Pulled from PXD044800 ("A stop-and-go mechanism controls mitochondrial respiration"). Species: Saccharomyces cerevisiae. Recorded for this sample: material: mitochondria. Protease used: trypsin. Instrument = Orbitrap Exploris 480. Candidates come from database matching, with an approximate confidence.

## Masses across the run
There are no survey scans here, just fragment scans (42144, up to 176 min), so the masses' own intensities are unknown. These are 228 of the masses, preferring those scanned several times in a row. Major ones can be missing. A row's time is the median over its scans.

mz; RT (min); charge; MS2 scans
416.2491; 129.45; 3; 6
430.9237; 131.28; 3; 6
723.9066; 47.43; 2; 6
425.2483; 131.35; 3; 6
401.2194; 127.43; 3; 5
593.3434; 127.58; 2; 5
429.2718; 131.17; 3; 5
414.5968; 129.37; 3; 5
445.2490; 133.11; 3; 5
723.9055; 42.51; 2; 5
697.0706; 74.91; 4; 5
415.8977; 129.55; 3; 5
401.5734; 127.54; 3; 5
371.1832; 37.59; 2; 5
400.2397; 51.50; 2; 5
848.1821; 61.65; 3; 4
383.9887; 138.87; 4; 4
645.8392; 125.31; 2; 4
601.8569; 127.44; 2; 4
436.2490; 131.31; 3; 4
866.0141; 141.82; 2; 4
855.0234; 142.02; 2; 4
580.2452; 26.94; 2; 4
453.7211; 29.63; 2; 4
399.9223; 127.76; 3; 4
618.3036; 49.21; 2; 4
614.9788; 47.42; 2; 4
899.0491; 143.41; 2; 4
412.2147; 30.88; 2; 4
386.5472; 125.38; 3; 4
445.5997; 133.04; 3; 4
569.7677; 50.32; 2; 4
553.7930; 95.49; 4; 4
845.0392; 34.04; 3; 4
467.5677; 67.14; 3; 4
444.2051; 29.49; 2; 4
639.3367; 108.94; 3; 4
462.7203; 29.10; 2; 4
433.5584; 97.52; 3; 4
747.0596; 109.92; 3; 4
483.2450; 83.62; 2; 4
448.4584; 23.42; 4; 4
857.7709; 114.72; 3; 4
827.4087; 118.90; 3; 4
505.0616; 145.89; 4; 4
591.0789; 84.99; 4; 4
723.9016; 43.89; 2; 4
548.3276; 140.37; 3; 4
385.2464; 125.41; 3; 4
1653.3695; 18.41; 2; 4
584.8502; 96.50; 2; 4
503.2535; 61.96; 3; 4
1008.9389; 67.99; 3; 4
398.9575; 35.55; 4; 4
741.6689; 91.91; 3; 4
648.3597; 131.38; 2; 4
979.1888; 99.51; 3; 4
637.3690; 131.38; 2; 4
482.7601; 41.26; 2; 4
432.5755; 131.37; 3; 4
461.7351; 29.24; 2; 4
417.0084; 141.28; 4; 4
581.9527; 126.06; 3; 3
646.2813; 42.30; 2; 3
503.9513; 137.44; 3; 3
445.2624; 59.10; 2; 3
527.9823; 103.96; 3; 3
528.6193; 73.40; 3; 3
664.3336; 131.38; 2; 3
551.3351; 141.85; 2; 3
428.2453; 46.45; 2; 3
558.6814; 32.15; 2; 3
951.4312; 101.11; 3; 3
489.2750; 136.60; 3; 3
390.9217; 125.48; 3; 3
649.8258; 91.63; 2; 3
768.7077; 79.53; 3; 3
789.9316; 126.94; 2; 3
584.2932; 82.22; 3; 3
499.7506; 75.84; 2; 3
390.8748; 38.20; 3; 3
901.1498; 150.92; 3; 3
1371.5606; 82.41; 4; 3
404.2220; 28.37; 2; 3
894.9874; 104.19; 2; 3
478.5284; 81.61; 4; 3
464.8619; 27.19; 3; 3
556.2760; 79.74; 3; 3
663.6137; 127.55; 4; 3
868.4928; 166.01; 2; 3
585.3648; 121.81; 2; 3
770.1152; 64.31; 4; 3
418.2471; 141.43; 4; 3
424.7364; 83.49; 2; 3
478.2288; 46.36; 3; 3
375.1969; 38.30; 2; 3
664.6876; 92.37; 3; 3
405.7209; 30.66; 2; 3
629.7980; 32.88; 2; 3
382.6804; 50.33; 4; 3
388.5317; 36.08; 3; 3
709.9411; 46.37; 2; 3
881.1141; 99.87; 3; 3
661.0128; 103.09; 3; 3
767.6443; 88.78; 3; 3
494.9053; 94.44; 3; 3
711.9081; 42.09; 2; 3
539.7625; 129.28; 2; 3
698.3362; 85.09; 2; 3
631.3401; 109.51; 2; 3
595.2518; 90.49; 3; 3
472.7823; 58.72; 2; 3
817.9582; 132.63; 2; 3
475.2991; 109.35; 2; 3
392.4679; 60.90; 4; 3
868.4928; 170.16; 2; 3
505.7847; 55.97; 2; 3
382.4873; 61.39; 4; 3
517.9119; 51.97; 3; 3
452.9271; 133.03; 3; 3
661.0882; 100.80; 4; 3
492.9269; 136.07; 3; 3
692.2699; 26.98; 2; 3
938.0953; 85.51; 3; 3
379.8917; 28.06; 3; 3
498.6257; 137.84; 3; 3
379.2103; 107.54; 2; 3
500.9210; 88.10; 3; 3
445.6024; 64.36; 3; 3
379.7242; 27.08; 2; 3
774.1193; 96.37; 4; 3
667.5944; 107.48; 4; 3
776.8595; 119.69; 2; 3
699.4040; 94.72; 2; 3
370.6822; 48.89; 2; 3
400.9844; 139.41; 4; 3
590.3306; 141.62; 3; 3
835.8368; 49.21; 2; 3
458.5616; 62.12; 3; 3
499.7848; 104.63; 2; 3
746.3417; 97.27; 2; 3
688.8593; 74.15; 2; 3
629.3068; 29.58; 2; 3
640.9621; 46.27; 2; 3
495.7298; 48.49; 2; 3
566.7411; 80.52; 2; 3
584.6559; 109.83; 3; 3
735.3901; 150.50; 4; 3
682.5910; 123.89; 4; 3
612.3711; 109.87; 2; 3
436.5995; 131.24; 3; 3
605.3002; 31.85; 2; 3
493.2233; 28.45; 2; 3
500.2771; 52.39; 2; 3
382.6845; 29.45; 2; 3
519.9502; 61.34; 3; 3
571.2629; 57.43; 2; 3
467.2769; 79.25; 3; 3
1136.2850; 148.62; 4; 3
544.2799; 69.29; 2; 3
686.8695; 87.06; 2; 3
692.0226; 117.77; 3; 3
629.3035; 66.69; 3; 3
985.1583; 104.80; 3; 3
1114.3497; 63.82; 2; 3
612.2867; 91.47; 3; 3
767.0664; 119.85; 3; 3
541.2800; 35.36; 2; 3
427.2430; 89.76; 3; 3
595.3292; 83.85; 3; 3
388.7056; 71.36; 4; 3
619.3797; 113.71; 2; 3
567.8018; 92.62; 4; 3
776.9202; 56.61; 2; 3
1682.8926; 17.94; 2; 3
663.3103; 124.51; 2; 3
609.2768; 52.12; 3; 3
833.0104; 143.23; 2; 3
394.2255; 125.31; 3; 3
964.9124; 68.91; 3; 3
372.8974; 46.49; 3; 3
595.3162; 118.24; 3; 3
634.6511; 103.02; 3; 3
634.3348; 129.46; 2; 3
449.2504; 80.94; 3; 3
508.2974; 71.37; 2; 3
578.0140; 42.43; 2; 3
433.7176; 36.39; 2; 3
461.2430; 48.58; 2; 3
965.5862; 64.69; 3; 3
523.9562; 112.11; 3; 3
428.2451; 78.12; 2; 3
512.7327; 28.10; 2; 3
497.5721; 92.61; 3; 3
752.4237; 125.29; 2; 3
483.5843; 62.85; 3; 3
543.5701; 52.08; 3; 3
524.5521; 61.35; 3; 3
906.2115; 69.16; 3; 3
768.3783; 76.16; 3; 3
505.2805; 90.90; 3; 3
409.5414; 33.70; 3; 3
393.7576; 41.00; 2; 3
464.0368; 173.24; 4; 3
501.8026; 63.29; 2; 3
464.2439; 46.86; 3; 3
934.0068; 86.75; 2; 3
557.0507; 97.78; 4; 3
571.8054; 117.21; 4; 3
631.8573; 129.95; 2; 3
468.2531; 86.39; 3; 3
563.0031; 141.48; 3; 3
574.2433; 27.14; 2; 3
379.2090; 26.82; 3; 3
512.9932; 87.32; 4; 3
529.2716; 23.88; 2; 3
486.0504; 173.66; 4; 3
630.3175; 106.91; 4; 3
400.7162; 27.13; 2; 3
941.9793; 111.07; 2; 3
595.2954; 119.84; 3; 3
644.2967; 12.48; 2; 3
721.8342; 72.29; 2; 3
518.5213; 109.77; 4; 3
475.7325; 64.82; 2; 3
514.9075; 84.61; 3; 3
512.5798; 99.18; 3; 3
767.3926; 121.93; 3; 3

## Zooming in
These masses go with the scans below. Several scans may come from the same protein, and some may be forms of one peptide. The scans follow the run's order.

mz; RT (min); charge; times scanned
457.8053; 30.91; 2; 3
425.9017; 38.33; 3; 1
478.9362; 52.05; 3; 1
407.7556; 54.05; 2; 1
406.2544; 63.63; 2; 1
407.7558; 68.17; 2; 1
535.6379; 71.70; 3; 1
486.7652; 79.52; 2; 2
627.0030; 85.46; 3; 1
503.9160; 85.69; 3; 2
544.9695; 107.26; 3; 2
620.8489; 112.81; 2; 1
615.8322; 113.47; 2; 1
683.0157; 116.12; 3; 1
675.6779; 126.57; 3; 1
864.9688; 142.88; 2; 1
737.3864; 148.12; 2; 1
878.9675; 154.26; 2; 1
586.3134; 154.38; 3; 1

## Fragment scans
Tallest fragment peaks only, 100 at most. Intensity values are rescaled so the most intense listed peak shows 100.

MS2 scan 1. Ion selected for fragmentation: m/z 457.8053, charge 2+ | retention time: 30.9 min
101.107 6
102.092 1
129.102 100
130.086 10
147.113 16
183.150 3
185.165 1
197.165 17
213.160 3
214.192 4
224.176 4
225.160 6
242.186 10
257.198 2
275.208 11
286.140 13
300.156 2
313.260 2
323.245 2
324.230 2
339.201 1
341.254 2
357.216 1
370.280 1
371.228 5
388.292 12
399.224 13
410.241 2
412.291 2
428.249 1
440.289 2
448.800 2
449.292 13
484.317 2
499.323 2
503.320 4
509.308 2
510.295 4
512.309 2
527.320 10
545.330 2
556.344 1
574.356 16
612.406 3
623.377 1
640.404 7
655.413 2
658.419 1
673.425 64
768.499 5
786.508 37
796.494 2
Fragment matches:
- 147.113: y1
- 275.208: y2
- 388.292: y3
- 503.320: y4
- 574.356: y5
- 673.425: y6
- 786.508: y7
- 242.186: b2
- 341.254: b3
- 412.291: b4
- 527.320: b5
- 640.404: b6
- 768.499: b7
- 129.102: y1-H2O
- 130.086: y1-NH3
- 257.198: y2-H2O
- 370.280: y3-H2O
- 556.344: y5-H2O
- 655.413: y6-H2O
- 224.176: b2-H2O
- 225.160: b2-NH3
- 323.245: b3-H2O
- 324.230: b3-NH3
- 509.308: b5-H2O
- 510.295: b5-NH3
- 623.377: b6-NH3
- 101.107: a1
- 214.192: a2
- 313.260: a3
- 499.323: a5
- 612.406: a6
- 448.800: prec-H2O++
- 449.292: prec-NH3++
- 185.165: internal-IV-CO
- 213.160: internal-IV
- 286.140: internal-VAD
- 300.156: internal-ADL
- 357.216: internal-DLK
- 399.224: internal-IVAD
- 428.249: internal-ADLK
Putative peptide: KIVADLKK 99%
Protein: Cytochrome b-c1 complex subunit 2, mitochondrial (QCR2, P07257)

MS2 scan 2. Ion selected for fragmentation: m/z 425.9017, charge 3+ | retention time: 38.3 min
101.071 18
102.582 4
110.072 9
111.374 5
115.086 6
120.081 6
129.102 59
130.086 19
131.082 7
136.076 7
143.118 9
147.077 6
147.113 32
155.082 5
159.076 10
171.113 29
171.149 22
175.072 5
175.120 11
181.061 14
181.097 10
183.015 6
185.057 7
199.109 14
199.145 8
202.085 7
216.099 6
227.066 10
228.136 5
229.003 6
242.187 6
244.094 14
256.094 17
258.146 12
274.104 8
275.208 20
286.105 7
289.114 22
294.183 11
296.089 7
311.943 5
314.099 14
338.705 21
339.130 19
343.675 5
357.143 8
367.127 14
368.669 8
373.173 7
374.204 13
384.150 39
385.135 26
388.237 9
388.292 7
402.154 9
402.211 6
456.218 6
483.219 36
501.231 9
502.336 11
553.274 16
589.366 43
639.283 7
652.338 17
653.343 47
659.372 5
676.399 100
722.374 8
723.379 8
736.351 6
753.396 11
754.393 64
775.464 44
Fragment matches:
- 147.113: y1
- 275.208: y2
- 388.292: y3
- 502.336: y4
- 589.366: y5
- 676.399: y6
- 338.705: y6++
- 775.464: y7
- 388.237: y7++
- 244.094: b2
- 501.231: b5
- 129.102: y1-H2O
- 130.086: y1-NH3
- 659.372: y6-NH3
- 227.066: b2-NH3
- 314.099: b3-NH3
- 384.150: b4-H2O
- 385.135: b4-NH3
- 483.219: b5-H2O
- 101.071: a1
- 216.099: a2
- 131.082: internal-SA-CO
- 143.118: internal-AV-CO
- 147.077: internal-SS-CO
- 159.076: internal-SA
- 171.113: internal-AV
- 171.149: internal-VV-CO
- 175.072: internal-SS
- 199.145: internal-VV
- 228.136: internal-NI
- 242.187: internal-IK
- 256.094: internal-DSA-H2O
- 258.146: internal-SAV
- 274.104: internal-DSA
- 289.114: internal-SSN
- 373.173: internal-DSAV
Putative peptide: QDSAVVSSNIKK 99%
Protein: Cytochrome b-c1 complex subunit 2, mitochondrial (QCR2, P07257)

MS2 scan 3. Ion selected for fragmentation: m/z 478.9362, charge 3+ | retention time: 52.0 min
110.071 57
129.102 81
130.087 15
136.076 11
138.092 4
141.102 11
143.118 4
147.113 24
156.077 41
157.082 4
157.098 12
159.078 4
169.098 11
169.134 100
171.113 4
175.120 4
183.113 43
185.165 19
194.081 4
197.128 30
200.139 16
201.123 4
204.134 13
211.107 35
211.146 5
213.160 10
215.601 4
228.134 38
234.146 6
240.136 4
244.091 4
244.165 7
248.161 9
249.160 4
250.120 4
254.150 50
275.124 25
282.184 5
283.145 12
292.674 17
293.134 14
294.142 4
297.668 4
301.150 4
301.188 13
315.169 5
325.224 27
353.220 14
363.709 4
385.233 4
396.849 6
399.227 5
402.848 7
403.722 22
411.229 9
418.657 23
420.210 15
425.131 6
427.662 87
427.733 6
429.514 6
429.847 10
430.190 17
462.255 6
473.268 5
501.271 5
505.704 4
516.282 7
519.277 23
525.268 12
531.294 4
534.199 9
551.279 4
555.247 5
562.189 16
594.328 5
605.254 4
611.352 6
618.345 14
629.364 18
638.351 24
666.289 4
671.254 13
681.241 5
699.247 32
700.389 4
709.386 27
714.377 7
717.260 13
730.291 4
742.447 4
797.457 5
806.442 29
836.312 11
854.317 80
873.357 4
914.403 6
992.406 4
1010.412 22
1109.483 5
Fragment matches:
- 147.113: y1
- 248.161: y2
- 411.229: y3
- 525.268: y4
- 638.351: y5
- 709.386: y6
- 806.442: y7
- 403.722: y7++
- 629.364: b6
- 363.709: b7++
- 797.457: b8
- 399.227: b8++
- 594.328: b11++
- 129.102: y1-H2O
- 130.087: y1-NH3
- 169.098: b2-NH3
- 611.352: b6-H2O
- 473.268: prec-NH3+++
- 136.076: Imm-Y
Putative peptide: KGKDLSPAINYTK 99%
Protein: Cytochrome b-c1 complex subunit 2, mitochondrial (QCR2, P07257)

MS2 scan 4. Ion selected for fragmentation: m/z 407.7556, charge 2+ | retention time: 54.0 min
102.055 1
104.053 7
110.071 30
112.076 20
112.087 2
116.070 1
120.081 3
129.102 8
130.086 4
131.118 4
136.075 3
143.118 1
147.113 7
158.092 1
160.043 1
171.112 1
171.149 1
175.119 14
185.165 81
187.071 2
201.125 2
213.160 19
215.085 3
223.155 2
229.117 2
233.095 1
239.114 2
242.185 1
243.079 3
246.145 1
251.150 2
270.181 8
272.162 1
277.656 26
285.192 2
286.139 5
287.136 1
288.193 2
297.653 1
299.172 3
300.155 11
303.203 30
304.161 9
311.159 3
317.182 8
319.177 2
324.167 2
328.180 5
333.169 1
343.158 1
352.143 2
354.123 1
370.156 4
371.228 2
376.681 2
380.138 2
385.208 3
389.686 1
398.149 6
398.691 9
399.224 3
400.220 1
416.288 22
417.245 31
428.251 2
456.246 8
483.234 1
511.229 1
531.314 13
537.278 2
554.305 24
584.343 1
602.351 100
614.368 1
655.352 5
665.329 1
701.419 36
Fragment matches:
- 147.113: y1
- 303.203: y2
- 416.288: y3
- 531.314: y4
- 602.351: y5
- 701.419: y6
- 213.160: b2
- 399.224: b4
- 129.102: y1-H2O
- 130.086: y1-NH3
- 285.192: y2-H2O
- 584.343: y5-H2O
- 185.165: a2
- 371.228: a4
- 143.118: internal-VA-CO
- 171.112: internal-VA
- 187.071: internal-AD
- 201.125: internal-DL-CO
- 229.117: internal-DL
- 242.185: internal-LK(+27.99)-CO
- 270.181: internal-LK(+27.99)
- 286.139: internal-VAD
- 300.155: internal-ADL
- 385.208: internal-DLK(+27.99)
- 456.246: internal-ADLK(+27.99)
Putative peptide: IVADLK(+27.99)K 90%
Protein: Cytochrome b-c1 complex subunit 2, mitochondrial (QCR2, P07257)

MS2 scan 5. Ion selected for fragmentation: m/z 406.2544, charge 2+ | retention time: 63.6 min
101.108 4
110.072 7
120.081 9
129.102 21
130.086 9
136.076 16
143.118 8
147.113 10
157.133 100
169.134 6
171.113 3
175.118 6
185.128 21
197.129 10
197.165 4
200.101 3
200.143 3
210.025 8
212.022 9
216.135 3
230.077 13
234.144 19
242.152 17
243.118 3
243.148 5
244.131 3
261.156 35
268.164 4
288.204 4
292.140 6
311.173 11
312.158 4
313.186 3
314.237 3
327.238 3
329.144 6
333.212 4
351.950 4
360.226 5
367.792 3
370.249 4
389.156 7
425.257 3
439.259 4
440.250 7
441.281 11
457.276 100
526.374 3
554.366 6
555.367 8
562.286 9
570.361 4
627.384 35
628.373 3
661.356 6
Fragment matches:
- 147.113: y1
- 261.156: y2
- 360.226: y3
- 457.276: y4
- 570.361: y5
- 627.384: y6
- 185.128: b2
- 242.152: b3
- 129.102: y1-H2O
- 130.086: y1-NH3
- 243.148: y2-H2O
- 244.131: y2-NH3
- 440.250: y4-NH3
- 157.133: a2
- 143.118: internal-IG-CO
- 169.134: internal-PV-CO
- 171.113: internal-IG
- 197.129: internal-PV
- 268.164: internal-GIP
- 311.173: internal-PVN
- 101.108: Imm-K
Putative peptide: AIGIPVNK 99%
Protein: Cytochrome b-c1 complex subunit 2, mitochondrial (QCR2, P07257)

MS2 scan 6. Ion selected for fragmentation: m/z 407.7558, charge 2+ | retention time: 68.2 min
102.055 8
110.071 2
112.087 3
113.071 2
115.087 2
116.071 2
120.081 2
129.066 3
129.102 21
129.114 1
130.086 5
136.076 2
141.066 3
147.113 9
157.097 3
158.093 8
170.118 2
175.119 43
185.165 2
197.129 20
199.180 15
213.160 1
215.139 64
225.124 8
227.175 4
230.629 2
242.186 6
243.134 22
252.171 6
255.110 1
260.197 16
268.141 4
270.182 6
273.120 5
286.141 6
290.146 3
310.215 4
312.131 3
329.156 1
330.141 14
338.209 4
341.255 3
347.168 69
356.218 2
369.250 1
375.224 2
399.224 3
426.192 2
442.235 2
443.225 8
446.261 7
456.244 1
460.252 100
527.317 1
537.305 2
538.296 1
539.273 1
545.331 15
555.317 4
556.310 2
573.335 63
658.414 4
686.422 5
Fragment matches:
- 147.113: y1
- 260.197: y2
- 375.224: y3
- 446.261: y4
- 545.331: y5
- 658.414: y6
- 270.182: b2
- 369.250: b3
- 555.317: b5
- 130.086: y1-NH3
- 527.317: y5-H2O
- 252.171: b2-H2O
- 537.305: b5-H2O
- 129.102: a1
- 242.186: a2
- 341.255: a3
Putative peptide: K(+27.99)IVADLK 60% or (+27.99)-KIVADLK 30%
Protein: Cytochrome b-c1 complex subunit 2, mitochondrial (QCR2, P07257)

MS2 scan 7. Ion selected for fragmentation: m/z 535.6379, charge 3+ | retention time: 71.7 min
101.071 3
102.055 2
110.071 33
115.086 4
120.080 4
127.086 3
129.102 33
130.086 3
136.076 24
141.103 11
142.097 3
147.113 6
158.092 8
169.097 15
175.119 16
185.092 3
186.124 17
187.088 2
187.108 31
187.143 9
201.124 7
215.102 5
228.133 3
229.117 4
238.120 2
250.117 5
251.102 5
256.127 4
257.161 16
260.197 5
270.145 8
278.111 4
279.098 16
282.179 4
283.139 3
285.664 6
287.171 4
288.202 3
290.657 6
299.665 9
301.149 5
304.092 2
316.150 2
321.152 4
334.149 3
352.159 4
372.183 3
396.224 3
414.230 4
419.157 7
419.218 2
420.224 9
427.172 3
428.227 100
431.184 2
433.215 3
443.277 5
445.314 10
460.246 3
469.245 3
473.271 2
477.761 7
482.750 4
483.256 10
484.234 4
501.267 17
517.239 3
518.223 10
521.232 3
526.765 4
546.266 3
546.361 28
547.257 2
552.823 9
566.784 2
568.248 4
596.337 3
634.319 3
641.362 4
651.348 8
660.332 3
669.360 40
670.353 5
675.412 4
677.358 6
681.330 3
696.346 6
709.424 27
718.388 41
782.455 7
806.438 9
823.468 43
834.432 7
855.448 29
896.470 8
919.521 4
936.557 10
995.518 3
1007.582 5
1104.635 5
Fragment matches:
- 147.113: y1
- 260.197: y2
- 445.314: y3
- 546.361: y4
- 709.424: y5
- 823.468: y6
- 936.557: y7
- 1007.582: y8
- 1104.635: y9
- 552.823: y9++
- 596.337: y10++
- 186.124: b2
- 301.149: b3
- 414.230: b4
- 501.267: b5
- 299.665: b6++
- 669.360: b7
- 782.455: b8
- 896.470: b9
- 129.102: y1-H2O
- 130.086: y1-NH3
- 806.438: y6-NH3
- 919.521: y7-NH3
- 169.097: b2-NH3
- 283.139: b3-H2O
- 396.224: b4-H2O
- 483.256: b5-H2O
- 484.234: b5-NH3
- 290.657: b6-H2O++
- 651.348: b7-H2O
- 473.271: a5
- 641.362: a7
- 238.120: internal-SPA-H2O
- 256.127: internal-SPA
- 282.179: internal-PAI
- 316.150: internal-DLS
- 660.332: internal-PAINYT
- 136.076: Imm-Y
Putative peptide: GKDLSPAINYTK(+57.02)LK 90%
Protein: Cytochrome b-c1 complex subunit 2, mitochondrial (QCR2, P07257)

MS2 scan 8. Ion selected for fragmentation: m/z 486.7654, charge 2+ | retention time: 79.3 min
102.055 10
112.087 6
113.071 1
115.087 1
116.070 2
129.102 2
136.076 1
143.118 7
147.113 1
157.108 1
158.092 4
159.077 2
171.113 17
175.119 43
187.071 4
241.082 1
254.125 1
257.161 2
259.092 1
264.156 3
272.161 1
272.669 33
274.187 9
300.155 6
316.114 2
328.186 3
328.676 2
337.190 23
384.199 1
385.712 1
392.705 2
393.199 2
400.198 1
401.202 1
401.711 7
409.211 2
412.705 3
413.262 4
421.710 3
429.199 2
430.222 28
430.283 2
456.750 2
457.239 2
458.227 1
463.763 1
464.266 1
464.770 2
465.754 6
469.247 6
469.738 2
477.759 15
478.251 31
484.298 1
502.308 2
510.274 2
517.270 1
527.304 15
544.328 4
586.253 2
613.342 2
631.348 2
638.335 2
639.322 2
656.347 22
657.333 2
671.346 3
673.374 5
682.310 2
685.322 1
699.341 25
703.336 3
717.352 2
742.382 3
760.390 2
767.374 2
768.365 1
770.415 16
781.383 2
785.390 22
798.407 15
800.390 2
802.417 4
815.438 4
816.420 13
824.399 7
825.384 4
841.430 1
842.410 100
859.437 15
Fragment matches:
- 175.119: y1
- 274.187: y2
- 430.283: y3
- 544.328: y4
- 272.669: y4++
- 673.374: y5
- 337.190: y5++
- 802.417: y6
- 401.711: y6++
- 859.437: y7
- 430.222: y7++
- 171.113: b2
- 300.155: b3
- 429.199: b4
- 699.341: b6
- 798.407: b7
- 157.108: y1-H2O
- 158.092: y1-NH3
- 257.161: y2-NH3
- 413.262: y3-NH3
- 527.304: y4-NH3
- 264.156: y4-NH3++
- 656.347: y5-NH3
- 328.186: y5-H2O++
- 328.676: y5-NH3++
- 785.390: y6-NH3
- 392.705: y6-H2O++
- 393.199: y6-NH3++
- 841.430: y7-H2O
- 842.410: y7-NH3
- 421.710: y7-NH3++
- 682.310: b6-NH3
- 781.383: b7-NH3
- 143.118: a2
- 272.161: a3
- 401.202: a4
- 671.346: a6
- 770.415: a7
- 477.759: prec-H2O++
- 478.251: prec-NH3++
- 159.077: internal-GE-CO
- 187.071: internal-GE
- 241.082: internal-EE-H2O
- 259.092: internal-EE
- 316.114: internal-GEE
- 102.055: Imm-E
- 112.087: Imm-R-NH3
Putative peptide: LGEENRVR 99%
Protein: Cytochrome b-c1 complex subunit 2, mitochondrial (QCR2, P07257)

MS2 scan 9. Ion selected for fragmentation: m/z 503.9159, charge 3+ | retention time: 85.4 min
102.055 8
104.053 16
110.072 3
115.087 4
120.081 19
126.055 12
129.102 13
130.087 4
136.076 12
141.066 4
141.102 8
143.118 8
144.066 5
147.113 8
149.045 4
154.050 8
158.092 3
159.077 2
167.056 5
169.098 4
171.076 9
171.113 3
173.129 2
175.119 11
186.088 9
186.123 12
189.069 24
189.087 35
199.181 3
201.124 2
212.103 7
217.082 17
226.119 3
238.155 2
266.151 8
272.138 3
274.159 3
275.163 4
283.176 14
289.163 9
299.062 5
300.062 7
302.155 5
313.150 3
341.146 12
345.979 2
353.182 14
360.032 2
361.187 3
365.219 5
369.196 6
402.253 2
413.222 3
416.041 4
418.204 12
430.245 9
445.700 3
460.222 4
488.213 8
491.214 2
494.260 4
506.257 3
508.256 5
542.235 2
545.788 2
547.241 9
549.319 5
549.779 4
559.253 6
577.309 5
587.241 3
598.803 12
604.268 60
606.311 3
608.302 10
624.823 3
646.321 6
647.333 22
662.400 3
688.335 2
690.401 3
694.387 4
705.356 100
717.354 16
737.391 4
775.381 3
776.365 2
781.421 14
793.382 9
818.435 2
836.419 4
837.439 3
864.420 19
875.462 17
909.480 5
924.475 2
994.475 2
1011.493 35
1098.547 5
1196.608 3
Fragment matches:
- 175.119: y1
- 289.163: y2
- 418.204: y3
- 547.241: y4
- 604.268: y5
- 717.354: y6
- 864.420: y7
- 1011.493: y8
- 506.257: y8++
- 1196.608: y9
- 598.803: y9++
- 647.333: y10++
- 217.082: b2
- 646.321: b5
- 793.382: b6
- 158.092: y1-NH3
- 272.138: y2-NH3
- 587.241: y5-NH3
- 994.475: y8-NH3
- 775.381: b6-H2O
- 776.365: b6-NH3
- 189.087: a2
- 430.245: internal-PK(+57.02)F
- 577.309: internal-PK(+57.02)FF
- 690.401: internal-PK(+57.02)FFL
- 102.055: Imm-E
- 120.081: Imm-F
Putative peptide: SEPK(+57.02)FFLGEENR 90%
Protein: Cytochrome b-c1 complex subunit 2, mitochondrial (QCR2, P07257)

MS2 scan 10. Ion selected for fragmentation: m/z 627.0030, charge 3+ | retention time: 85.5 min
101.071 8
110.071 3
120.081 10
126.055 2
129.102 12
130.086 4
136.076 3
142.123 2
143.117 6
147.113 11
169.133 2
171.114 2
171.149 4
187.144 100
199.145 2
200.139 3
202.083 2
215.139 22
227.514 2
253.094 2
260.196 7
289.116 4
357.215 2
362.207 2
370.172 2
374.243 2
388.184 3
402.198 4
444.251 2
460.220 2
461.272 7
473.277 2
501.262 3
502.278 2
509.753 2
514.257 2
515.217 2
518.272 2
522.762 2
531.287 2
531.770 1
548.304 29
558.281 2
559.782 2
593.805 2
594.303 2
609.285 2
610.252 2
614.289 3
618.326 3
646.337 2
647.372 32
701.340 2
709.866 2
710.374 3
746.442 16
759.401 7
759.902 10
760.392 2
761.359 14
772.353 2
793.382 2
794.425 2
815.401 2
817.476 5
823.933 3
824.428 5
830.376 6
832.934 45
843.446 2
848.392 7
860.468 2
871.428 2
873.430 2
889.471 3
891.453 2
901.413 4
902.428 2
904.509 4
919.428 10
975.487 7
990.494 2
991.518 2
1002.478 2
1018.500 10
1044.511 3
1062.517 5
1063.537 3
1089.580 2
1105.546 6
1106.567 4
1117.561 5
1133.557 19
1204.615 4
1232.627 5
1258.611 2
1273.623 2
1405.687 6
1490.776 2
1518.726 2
Fragment matches:
- 147.113: y1
- 260.196: y2
- 374.243: y3
- 548.304: y5
- 647.372: y6
- 746.442: y7
- 817.476: y8
- 904.509: y9
- 759.401: y14++
- 832.934: y15++
- 889.471: y16++
- 215.139: b2
- 362.207: b3
- 461.272: b4
- 860.468: b7
- 975.487: b8
- 1062.517: b9
- 531.770: b9++
- 1133.557: b10
- 1232.627: b11
- 709.866: b13++
- 129.102: y1-H2O
- 130.086: y1-NH3
- 357.215: y3-NH3
- 444.251: y4-NH3
- 501.262: y10-H2O++
- 823.933: y15-H2O++
- 824.428: y15-NH3++
- 1044.511: b9-H2O
- 522.762: b9-H2O++
- 558.281: b10-H2O++
- 187.144: a2
- 143.117: internal-AV-CO
- 171.114: internal-AV
- 171.149: internal-VV-CO
- 199.145: internal-VV
- 202.083: internal-SN
- 289.116: internal-SSN
- 388.184: internal-VSSN
- 402.198: internal-SSNI
- 515.217: internal-RDQD
- 518.272: internal-FVRD
- 101.071: Imm-Q
- 120.081: Imm-F
- 710.374: b13++ iso1
- 759.902: y14++ iso1
Putative peptide: TLFVRDQDSAVVSSNIK 99%
Protein: Cytochrome b-c1 complex subunit 2, mitochondrial (QCR2, P07257)

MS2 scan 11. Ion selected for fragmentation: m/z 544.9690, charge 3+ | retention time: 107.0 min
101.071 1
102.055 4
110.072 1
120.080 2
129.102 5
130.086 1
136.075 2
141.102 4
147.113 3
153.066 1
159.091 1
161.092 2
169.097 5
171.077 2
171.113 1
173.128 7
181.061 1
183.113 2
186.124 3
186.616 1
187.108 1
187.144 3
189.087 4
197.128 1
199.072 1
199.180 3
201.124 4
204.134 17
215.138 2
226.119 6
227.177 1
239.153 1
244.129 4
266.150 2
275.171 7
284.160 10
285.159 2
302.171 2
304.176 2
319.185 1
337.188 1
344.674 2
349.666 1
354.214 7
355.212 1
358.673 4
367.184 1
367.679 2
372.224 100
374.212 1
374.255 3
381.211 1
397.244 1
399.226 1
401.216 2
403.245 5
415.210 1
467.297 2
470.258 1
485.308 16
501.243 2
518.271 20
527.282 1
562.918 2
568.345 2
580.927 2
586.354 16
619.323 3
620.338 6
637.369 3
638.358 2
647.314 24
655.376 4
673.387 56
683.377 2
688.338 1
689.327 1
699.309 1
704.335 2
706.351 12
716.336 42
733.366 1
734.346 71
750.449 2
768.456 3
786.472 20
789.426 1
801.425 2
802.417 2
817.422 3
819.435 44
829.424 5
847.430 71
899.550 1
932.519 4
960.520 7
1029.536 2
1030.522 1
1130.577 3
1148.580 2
Fragment matches:
- 147.113: y1
- 204.134: y2
- 275.171: y3
- 372.224: y4
- 186.616: y4++
- 485.308: y5
- 586.354: y6
- 673.387: y7
- 786.472: y8
- 899.550: y9
- 304.176: b2
- 403.245: b3
- 518.271: b4
- 647.314: b5
- 734.346: b6
- 367.679: b6++
- 847.430: b7
- 960.520: b8
- 129.102: y1-H2O
- 130.086: y1-NH3
- 186.124: y2-H2O
- 187.108: y2-NH3
- 354.214: y4-H2O
- 568.345: y6-H2O
- 655.376: y7-H2O
- 768.456: y8-H2O
- 501.243: b4-NH3
- 716.336: b6-H2O
- 358.673: b6-H2O++
- 829.424: b7-H2O
- 415.210: b7-H2O++
- 1029.536: b9-H2O
- 1030.522: b9-NH3
- 1130.577: b10-H2O
- 619.323: a5
- 706.351: a6
- 819.435: a7
- 932.519: a8
- 141.102: internal-PA-CO
- 161.092: internal-ST-CO
- 169.097: internal-PA
- 171.077: internal-ST-H2O
- 173.128: internal-SL-CO
- 183.113: internal-SL-H2O
- 187.144: internal-TL-CO
- 189.087: internal-ST
- 197.128: internal-TL-H2O
- 199.180: internal-LL-CO
- 201.124: internal-SL
- 215.138: internal-TL
- 226.119: internal-PAG
- 227.177: internal-LL
- 284.160: internal-LST-H2O
- 302.171: internal-LST
- 399.226: internal-STLP
- 102.055: Imm-E
- 120.080: Imm-F
Putative peptide: RFVDESLLSTLPAGK 99%
Protein: Cytochrome b-c1 complex subunit 2, mitochondrial (QCR2, P07257)

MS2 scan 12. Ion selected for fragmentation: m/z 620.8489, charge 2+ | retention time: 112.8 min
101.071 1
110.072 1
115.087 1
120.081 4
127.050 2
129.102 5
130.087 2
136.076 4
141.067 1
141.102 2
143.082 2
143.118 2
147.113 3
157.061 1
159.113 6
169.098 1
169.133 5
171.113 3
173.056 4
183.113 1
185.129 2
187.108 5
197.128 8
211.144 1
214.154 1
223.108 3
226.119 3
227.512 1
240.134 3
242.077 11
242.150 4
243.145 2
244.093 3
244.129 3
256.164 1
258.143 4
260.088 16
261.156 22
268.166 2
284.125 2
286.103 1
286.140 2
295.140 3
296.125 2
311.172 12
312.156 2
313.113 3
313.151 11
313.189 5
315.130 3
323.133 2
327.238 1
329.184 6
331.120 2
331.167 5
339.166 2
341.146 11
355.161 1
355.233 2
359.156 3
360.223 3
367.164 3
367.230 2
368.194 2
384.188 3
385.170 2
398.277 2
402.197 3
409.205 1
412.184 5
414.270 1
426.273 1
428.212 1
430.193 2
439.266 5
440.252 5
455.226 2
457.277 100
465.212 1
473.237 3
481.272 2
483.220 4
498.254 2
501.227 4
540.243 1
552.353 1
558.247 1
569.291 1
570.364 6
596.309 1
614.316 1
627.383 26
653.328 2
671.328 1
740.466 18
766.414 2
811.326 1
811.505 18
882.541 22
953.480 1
Relative to scan 5, this peptide measures about 429.19 Da heavier. Shared peaks include scan 5's y1, y2, y3, y4, y5 and y6. Shifted by that mass: scan 5's b2 to 614.316 (b7 here).
Fragment matches:
- 147.113: y1
- 261.156: y2
- 360.223: y3
- 457.277: y4
- 570.364: y5
- 627.383: y6
- 740.466: y7
- 811.505: y8
- 882.541: y9
- 173.056: b2
- 260.088: b3
- 359.156: b4
- 430.193: b5
- 501.227: b6
- 614.316: b7
- 129.102: y1-H2O
- 130.087: y1-NH3
- 243.145: y2-H2O
- 244.129: y2-NH3
- 439.266: y4-H2O
- 440.252: y4-NH3
- 242.077: b3-H2O
- 341.146: b4-H2O
- 412.184: b5-H2O
- 483.220: b6-H2O
- 596.309: b7-H2O
- 653.328: b8-H2O
- 766.414: b9-H2O
- 402.197: a5
- 473.237: a6
- 115.087: internal-AA-CO
- 143.082: internal-AA
- 143.118: internal-VA-CO
- 159.113: internal-SV-CO
- 169.098: internal-SV-H2O
- 169.133: internal-PV-CO
- 171.113: internal-VA
- 185.129: internal-AI
- 187.108: internal-SV
- 197.128: internal-PV
- 211.144: internal-IP
- 240.134: internal-SVA-H2O
- 242.150: internal-VAA
- 256.164: internal-AAI
- 258.143: internal-SVA
- 268.166: internal-GIP
- 311.172: internal-PVN
- 313.189: internal-AAIG
- 329.184: internal-SVAA
- 355.233: internal-VAAI
Putative peptide: GDSVAAIGIPVNK 99%
Protein: Cytochrome b-c1 complex subunit 2, mitochondrial (QCR2, P07257)

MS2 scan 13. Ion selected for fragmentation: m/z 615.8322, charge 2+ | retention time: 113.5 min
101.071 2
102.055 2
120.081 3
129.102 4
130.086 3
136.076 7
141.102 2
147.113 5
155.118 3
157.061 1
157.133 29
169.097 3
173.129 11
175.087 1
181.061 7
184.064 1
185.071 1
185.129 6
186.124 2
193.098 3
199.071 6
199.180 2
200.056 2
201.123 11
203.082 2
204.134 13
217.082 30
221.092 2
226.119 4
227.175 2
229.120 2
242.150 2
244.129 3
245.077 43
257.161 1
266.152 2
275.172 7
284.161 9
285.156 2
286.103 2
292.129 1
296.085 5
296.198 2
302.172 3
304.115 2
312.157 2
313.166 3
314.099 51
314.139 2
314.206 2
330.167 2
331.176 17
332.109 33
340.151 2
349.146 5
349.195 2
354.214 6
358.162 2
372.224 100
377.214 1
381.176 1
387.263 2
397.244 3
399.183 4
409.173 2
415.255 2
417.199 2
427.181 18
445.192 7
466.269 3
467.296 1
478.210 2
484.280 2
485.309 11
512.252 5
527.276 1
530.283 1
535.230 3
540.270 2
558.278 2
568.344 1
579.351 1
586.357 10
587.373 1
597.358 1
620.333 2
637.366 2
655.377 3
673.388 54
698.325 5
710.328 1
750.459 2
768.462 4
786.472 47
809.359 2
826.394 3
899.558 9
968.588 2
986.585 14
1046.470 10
Against scan 11, this peptide measures about 402.24 Da lighter. Recurring here: scan 11's y2, y3, y4, y5, y6, y7, y8 and y9. Shifted by that mass: that scan's b5 to 245.077 (b2 here), b6 to 332.109 (b3 here), b7 to 445.192 (b4 here), b8 to 558.278 (b5 here).
Fragment matches:
- 147.113: y1
- 204.134: y2
- 275.172: y3
- 372.224: y4
- 485.309: y5
- 586.357: y6
- 673.388: y7
- 786.472: y8
- 899.558: y9
- 986.585: y10
- 245.077: b2
- 332.109: b3
- 445.192: b4
- 558.278: b5
- 129.102: y1-H2O
- 130.086: y1-NH3
- 186.124: y2-H2O
- 257.161: y3-H2O
- 354.214: y4-H2O
- 568.344: y6-H2O
- 655.377: y7-H2O
- 768.462: y8-H2O
- 314.099: b3-H2O
- 427.181: b4-H2O
- 540.270: b5-H2O
- 217.082: a2
- 304.115: a3
- 417.199: a4
- 530.283: a5
- 141.102: internal-PA-CO
- 169.097: internal-PA
- 173.129: internal-SL-CO
- 199.180: internal-LL-CO
- 201.123: internal-SL
- 226.119: internal-PAG
- 227.175: internal-LL
- 284.161: internal-LST-H2O
- 296.198: internal-SLL-H2O
- 302.172: internal-LST
- 312.157: internal-ESL-H2O
- 314.206: internal-SLL
- 330.167: internal-ESL
- 415.255: internal-LLST
- 102.055: Imm-E
Putative peptide: DESLLSTLPAGK 99%
Protein: Cytochrome b-c1 complex subunit 2, mitochondrial (QCR2, P07257)

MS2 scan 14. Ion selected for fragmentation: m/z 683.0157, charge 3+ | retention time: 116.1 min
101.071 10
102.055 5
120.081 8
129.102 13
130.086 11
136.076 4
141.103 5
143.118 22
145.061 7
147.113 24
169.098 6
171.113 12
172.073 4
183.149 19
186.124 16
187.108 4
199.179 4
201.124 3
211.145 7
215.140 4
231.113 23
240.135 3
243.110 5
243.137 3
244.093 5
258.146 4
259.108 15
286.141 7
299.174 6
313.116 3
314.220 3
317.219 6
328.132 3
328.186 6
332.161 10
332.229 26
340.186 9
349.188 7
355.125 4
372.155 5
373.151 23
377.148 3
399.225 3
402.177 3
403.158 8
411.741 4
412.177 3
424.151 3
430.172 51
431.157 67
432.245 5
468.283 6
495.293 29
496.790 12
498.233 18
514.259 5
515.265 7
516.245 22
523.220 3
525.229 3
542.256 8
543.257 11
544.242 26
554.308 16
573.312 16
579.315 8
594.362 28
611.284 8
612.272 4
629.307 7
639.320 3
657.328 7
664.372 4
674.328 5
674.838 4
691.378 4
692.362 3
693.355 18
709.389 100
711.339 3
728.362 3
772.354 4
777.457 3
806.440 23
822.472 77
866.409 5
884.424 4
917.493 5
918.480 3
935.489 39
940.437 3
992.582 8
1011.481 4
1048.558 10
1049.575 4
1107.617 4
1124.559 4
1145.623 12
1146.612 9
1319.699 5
Fragment matches:
- 147.113: y1
- 317.219: y3
- 432.245: y4
- 579.315: y5
- 693.355: y6
- 806.440: y7
- 935.489: y8
- 1048.558: y9
- 1145.623: y10
- 573.312: y10++
- 1319.699: y12
- 171.113: b2
- 299.174: b3
- 542.256: b5
- 728.362: b7
- 129.102: y1-H2O
- 130.086: y1-NH3
- 525.229: b5-NH3
- 611.284: b6-H2O
- 612.272: b6-NH3
- 711.339: b7-NH3
- 884.424: b9-H2O
- 143.118: a2
- 514.259: a5
- 286.141: internal-DAV
- 340.186: internal-PIE
- 377.148: internal-NFD
- 101.071: Imm-Q
- 102.055: Imm-E
- 120.081: Imm-F
Putative peptide: AVQNESVSSPIELNFDAVK 99%
Protein: Cytochrome b-c1 complex subunit 2, mitochondrial (QCR2, P07257)

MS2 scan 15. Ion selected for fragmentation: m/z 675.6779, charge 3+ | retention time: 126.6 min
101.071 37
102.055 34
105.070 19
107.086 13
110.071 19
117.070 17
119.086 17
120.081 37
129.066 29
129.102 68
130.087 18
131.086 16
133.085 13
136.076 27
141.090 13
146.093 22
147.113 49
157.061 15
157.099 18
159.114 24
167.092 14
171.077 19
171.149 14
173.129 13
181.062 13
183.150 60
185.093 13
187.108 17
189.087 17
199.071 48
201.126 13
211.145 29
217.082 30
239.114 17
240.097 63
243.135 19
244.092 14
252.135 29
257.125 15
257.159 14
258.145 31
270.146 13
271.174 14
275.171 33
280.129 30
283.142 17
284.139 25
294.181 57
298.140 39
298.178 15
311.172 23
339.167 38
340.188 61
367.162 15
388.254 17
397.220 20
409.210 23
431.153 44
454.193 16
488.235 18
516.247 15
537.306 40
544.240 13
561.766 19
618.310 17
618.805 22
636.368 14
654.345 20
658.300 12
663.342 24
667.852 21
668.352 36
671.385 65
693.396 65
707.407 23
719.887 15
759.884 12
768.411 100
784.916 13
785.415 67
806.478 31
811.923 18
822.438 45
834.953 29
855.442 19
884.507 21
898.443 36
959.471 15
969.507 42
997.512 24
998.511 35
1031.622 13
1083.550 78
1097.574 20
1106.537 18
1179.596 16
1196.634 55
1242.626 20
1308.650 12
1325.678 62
Fragment matches:
- 147.113: y1
- 294.181: y2
- 409.210: y3
- 537.306: y4
- 636.368: y5
- 707.407: y6
- 822.438: y7
- 969.507: y8
- 1083.550: y9
- 1196.634: y10
- 1325.678: y11
- 663.342: y11++
- 719.887: y12++
- 768.411: y13++
- 811.923: y14++
- 855.442: y15++
- 217.082: b2
- 129.102: y1-H2O
- 130.087: y1-NH3
- 1308.650: y11-NH3
- 199.071: b2-H2O
- 298.140: b3-H2O
- 102.055: a1
- 189.087: a2
- 298.178: internal-SPI
- 340.188: internal-PIE
- 120.081: Imm-F
Putative peptide: ESVSSPIELNFDAVKDFK 99%
Protein: Cytochrome b-c1 complex subunit 2, mitochondrial (QCR2, P07257)

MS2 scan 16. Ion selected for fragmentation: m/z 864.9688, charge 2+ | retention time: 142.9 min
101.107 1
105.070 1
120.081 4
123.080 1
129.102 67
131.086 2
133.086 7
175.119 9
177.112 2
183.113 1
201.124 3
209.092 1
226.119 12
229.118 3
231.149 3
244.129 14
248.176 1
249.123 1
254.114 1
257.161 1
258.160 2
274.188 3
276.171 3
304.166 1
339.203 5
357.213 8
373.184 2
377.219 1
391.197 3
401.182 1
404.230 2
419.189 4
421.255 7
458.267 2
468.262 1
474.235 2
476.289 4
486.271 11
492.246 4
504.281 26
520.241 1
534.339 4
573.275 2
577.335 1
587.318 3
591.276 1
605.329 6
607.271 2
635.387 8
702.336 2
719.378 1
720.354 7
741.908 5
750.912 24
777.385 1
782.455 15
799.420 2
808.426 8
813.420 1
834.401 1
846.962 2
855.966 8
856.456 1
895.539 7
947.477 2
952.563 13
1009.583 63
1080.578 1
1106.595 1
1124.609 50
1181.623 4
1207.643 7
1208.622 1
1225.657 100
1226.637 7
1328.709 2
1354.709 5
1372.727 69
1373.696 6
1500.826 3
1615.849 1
Fragment matches:
- 175.119: y1
- 274.188: y2
- 421.255: y3
- 534.339: y4
- 635.387: y5
- 782.455: y6
- 895.539: y7
- 952.563: y8
- 1009.583: y9
- 1124.609: y10
- 1225.657: y11
- 1372.727: y12
- 1500.826: y13
- 750.912: y13++
- 1615.849: y14
- 808.426: y14++
- 229.118: b2
- 357.213: b3
- 504.281: b4
- 605.329: b5
- 720.354: b6
- 777.385: b7
- 834.401: b8
- 947.477: b9
- 257.161: y2-NH3
- 404.230: y3-NH3
- 1106.595: y10-H2O
- 1207.643: y11-H2O
- 1208.622: y11-NH3
- 1354.709: y12-H2O
- 741.908: y13-H2O++
- 799.420: y14-H2O++
- 339.203: b3-H2O
- 486.271: b4-H2O
- 587.318: b5-H2O
- 719.378: b13-H2O++
- 201.124: a2
- 476.289: a4
- 577.335: a5
- 855.966: prec-H2O++
- 856.456: prec-NH3++
- 244.129: internal-DK
- 248.176: internal-KF-CO
- 249.123: internal-FT
- 276.171: internal-KF
- 377.219: internal-KFT
- 391.197: internal-DKF
- 492.246: internal-DKFT
- 101.107: Imm-K
- 120.081: Imm-F
Putative peptide: LDKFTDGGLFTLFVR 99%
Protein: Cytochrome b-c1 complex subunit 2, mitochondrial (QCR2, P07257)

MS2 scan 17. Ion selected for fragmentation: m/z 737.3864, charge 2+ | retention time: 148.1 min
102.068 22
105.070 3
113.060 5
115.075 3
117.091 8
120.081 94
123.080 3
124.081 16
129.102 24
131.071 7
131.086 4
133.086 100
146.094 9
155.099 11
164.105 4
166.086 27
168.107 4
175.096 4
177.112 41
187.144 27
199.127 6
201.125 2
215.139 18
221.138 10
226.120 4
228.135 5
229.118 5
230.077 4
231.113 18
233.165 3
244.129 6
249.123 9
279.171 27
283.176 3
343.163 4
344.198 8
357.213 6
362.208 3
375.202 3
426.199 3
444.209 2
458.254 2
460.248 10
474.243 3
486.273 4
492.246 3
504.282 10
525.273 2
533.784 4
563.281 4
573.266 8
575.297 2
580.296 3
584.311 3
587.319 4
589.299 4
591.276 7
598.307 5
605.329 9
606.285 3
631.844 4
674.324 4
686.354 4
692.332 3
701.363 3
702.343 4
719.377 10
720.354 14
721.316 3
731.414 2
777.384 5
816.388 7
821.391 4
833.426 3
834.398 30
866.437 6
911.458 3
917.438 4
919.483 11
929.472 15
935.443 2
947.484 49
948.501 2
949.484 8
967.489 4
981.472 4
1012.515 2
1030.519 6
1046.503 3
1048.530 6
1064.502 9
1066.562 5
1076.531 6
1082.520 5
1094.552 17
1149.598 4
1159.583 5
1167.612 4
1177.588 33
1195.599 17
Compared with scan 16, the neutral mass is about 255.16 Da lighter. Recurring here: scan 16's b2, b3, b4, b5, b6, b7, b8 and b9. Shifted by that mass: that scan's y3 to 166.086 (y1 here), y4 to 279.171 (y2 here).
Fragment matches:
- 166.086: y1
- 279.171: y2
- 229.118: b2
- 357.213: b3
- 504.282: b4
- 605.329: b5
- 720.354: b6
- 777.384: b7
- 834.398: b8
- 947.484: b9
- 474.243: b9++
- 1094.552: b10
- 1195.599: b11
- 598.307: b11++
- 362.208: y3-H2O
- 486.273: b4-H2O
- 587.319: b5-H2O
- 702.343: b6-H2O
- 816.388: b8-H2O
- 929.472: b9-H2O
- 1076.531: b10-H2O
- 1177.588: b11-H2O
- 589.299: b11-H2O++
- 201.125: a2
- 919.483: a9
- 1066.562: a10
- 1167.612: a11
- 187.144: internal-TL-CO
- 215.139: internal-TL
- 228.135: internal-GGL
- 230.077: internal-DGG
- 231.113: internal-FT-H2O
- 244.129: internal-DK
- 249.123: internal-FT
- 343.163: internal-DGGL
- 375.202: internal-GGLF
- 492.246: internal-DKFT
- 120.081: Imm-F
Putative peptide: LDKFTDGGLFTLF 99%
Protein: Cytochrome b-c1 complex subunit 2, mitochondrial (QCR2, P07257)

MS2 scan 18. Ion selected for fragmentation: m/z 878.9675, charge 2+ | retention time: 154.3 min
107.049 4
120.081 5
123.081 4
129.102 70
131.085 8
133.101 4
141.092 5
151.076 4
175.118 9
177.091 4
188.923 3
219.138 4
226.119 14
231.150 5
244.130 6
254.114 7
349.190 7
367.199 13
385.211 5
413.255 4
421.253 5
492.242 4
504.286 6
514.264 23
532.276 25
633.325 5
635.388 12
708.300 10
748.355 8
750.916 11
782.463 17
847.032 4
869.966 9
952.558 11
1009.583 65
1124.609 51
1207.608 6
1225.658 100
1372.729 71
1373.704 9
Compared with scan 16, the neutral mass is about 28.00 Da heavier. The peaks in common include that scan's y5, y6, y8, y9, y10, y11, y12 and y13++. Shifted by that mass: scan 16's b3 to 385.211, b4 to 532.276, b5 to 633.325, b6 to 748.355.
Fragment matches:
- 175.118: y1
- 421.253: y3
- 635.388: y5
- 782.463: y6
- 952.558: y8
- 1009.583: y9
- 1124.609: y10
- 1225.658: y11
- 1372.729: y12
- 750.916: y13++
- 385.211: b3
- 532.276: b4
- 633.325: b5
- 748.355: b6
- 367.199: b3-H2O
- 514.264: b4-H2O
- 504.286: a4
- 869.966: prec-H2O++
- 244.130: internal-DK
- 492.242: internal-DKFT
- 120.081: Imm-F
Putative peptide: (+27.99)-LDKFTDGGLFTLFVR 80% or something else 20%
Protein: Cytochrome b-c1 complex subunit 2, mitochondrial (QCR2, P07257), if the peptide is right

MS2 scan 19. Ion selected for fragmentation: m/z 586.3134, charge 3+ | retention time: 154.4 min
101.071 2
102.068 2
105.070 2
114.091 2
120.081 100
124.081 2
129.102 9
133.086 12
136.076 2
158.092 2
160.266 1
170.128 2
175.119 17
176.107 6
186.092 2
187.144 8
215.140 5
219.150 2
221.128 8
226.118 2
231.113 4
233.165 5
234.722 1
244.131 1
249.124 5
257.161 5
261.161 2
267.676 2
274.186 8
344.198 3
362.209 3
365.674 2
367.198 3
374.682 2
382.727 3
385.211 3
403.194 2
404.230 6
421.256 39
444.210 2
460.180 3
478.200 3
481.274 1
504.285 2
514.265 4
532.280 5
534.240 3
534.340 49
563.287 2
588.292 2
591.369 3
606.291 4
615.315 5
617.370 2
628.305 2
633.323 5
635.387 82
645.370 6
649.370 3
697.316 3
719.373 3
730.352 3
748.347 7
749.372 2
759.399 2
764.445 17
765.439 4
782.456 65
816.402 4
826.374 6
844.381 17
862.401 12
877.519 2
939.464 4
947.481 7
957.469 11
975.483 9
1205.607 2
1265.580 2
Compared with scan 16, the neutral mass is about 28.00 Da heavier. Recurring here: scan 16's y1, y2, y3, y4, y5 and y6. Moved by the same mass: scan 16's b3 to 385.211, b4 to 532.280, b5 to 633.323, b6 to 748.347, b8 to 862.401.
Fragment matches:
- 175.119: y1
- 274.186: y2
- 421.256: y3
- 534.340: y4
- 267.676: y4++
- 635.387: y5
- 782.456: y6
- 385.211: b3
- 532.280: b4
- 633.323: b5
- 748.347: b6
- 374.682: b6++
- 403.194: b7++
- 862.401: b8
- 975.483: b9
- 158.092: y1-NH3
- 257.161: y2-NH3
- 404.230: y3-NH3
- 617.370: y5-H2O
- 764.445: y6-H2O
- 765.439: y6-NH3
- 382.727: y6-H2O++
- 877.519: y7-H2O
- 367.198: b3-H2O
- 514.265: b4-H2O
- 615.315: b5-H2O
- 730.352: b6-H2O
- 365.674: b6-H2O++
- 844.381: b8-H2O
- 957.469: b9-H2O
- 1205.607: b11-H2O
- 114.091: a1
- 504.285: a4
- 947.481: a9
- 187.144: internal-TL-CO
- 215.140: internal-TL
- 221.128: internal-FT-CO
- 231.113: internal-FT-H2O
- 233.165: internal-LF-CO
- 244.131: internal-DK
- 249.124: internal-FT
- 261.161: internal-LF
- 344.198: internal-LFT-H2O
- 362.209: internal-LFT
- 120.081: Imm-F
Putative peptide: (+27.99)-LDKFTDGGLFTLFVR 85% or LDK(+27.99)FTDGGLFTLFVR 5%
Protein: Cytochrome b-c1 complex subunit 2, mitochondrial (QCR2, P07257)

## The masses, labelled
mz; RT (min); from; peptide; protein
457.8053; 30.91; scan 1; KIVADLKK; QCR2
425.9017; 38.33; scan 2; QDSAVVSSNIKK; QCR2
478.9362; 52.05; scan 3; KGKDLSPAINYTK; QCR2
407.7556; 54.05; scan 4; IVADLK(+27.99)K; QCR2
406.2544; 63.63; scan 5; AIGIPVNK; QCR2
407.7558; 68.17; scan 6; K(+27.99)IVADLK (site uncertain); QCR2
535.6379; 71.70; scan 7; GKDLSPAINYTK(+57.02)LK; QCR2
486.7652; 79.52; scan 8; LGEENRVR; QCR2
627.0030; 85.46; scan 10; TLFVRDQDSAVVSSNIK; QCR2
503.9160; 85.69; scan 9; SEPK(+57.02)FFLGEENR; QCR2
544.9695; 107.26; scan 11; RFVDESLLSTLPAGK; QCR2
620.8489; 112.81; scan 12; GDSVAAIGIPVNK; QCR2
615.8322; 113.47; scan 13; DESLLSTLPAGK; QCR2
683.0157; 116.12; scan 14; AVQNESVSSPIELNFDAVK; QCR2
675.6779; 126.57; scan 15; ESVSSPIELNFDAVKDFK; QCR2
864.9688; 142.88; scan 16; LDKFTDGGLFTLFVR; QCR2
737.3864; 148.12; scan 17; LDKFTDGGLFTLF; QCR2
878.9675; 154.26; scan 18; (+27.99)-LDKFTDGGLFTLFVR (uncertain); QCR2, if the peptide is right
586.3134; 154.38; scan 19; (+27.99)-LDKFTDGGLFTLFVR (site uncertain); QCR2

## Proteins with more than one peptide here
- Scans 1, 2, 3, 4, 5, 6, 7, 8, 9, 10, 11, 12, 13, 14, 15, 16, 17 and 19: 17 peptides of Cytochrome b-c1 complex subunit 2, mitochondrial (QCR2, P07257). These scans cover residues 199-213, 219-232, 235-247, 276-324 and 326-347 of its 368 residues. Scan 18 may belong here too.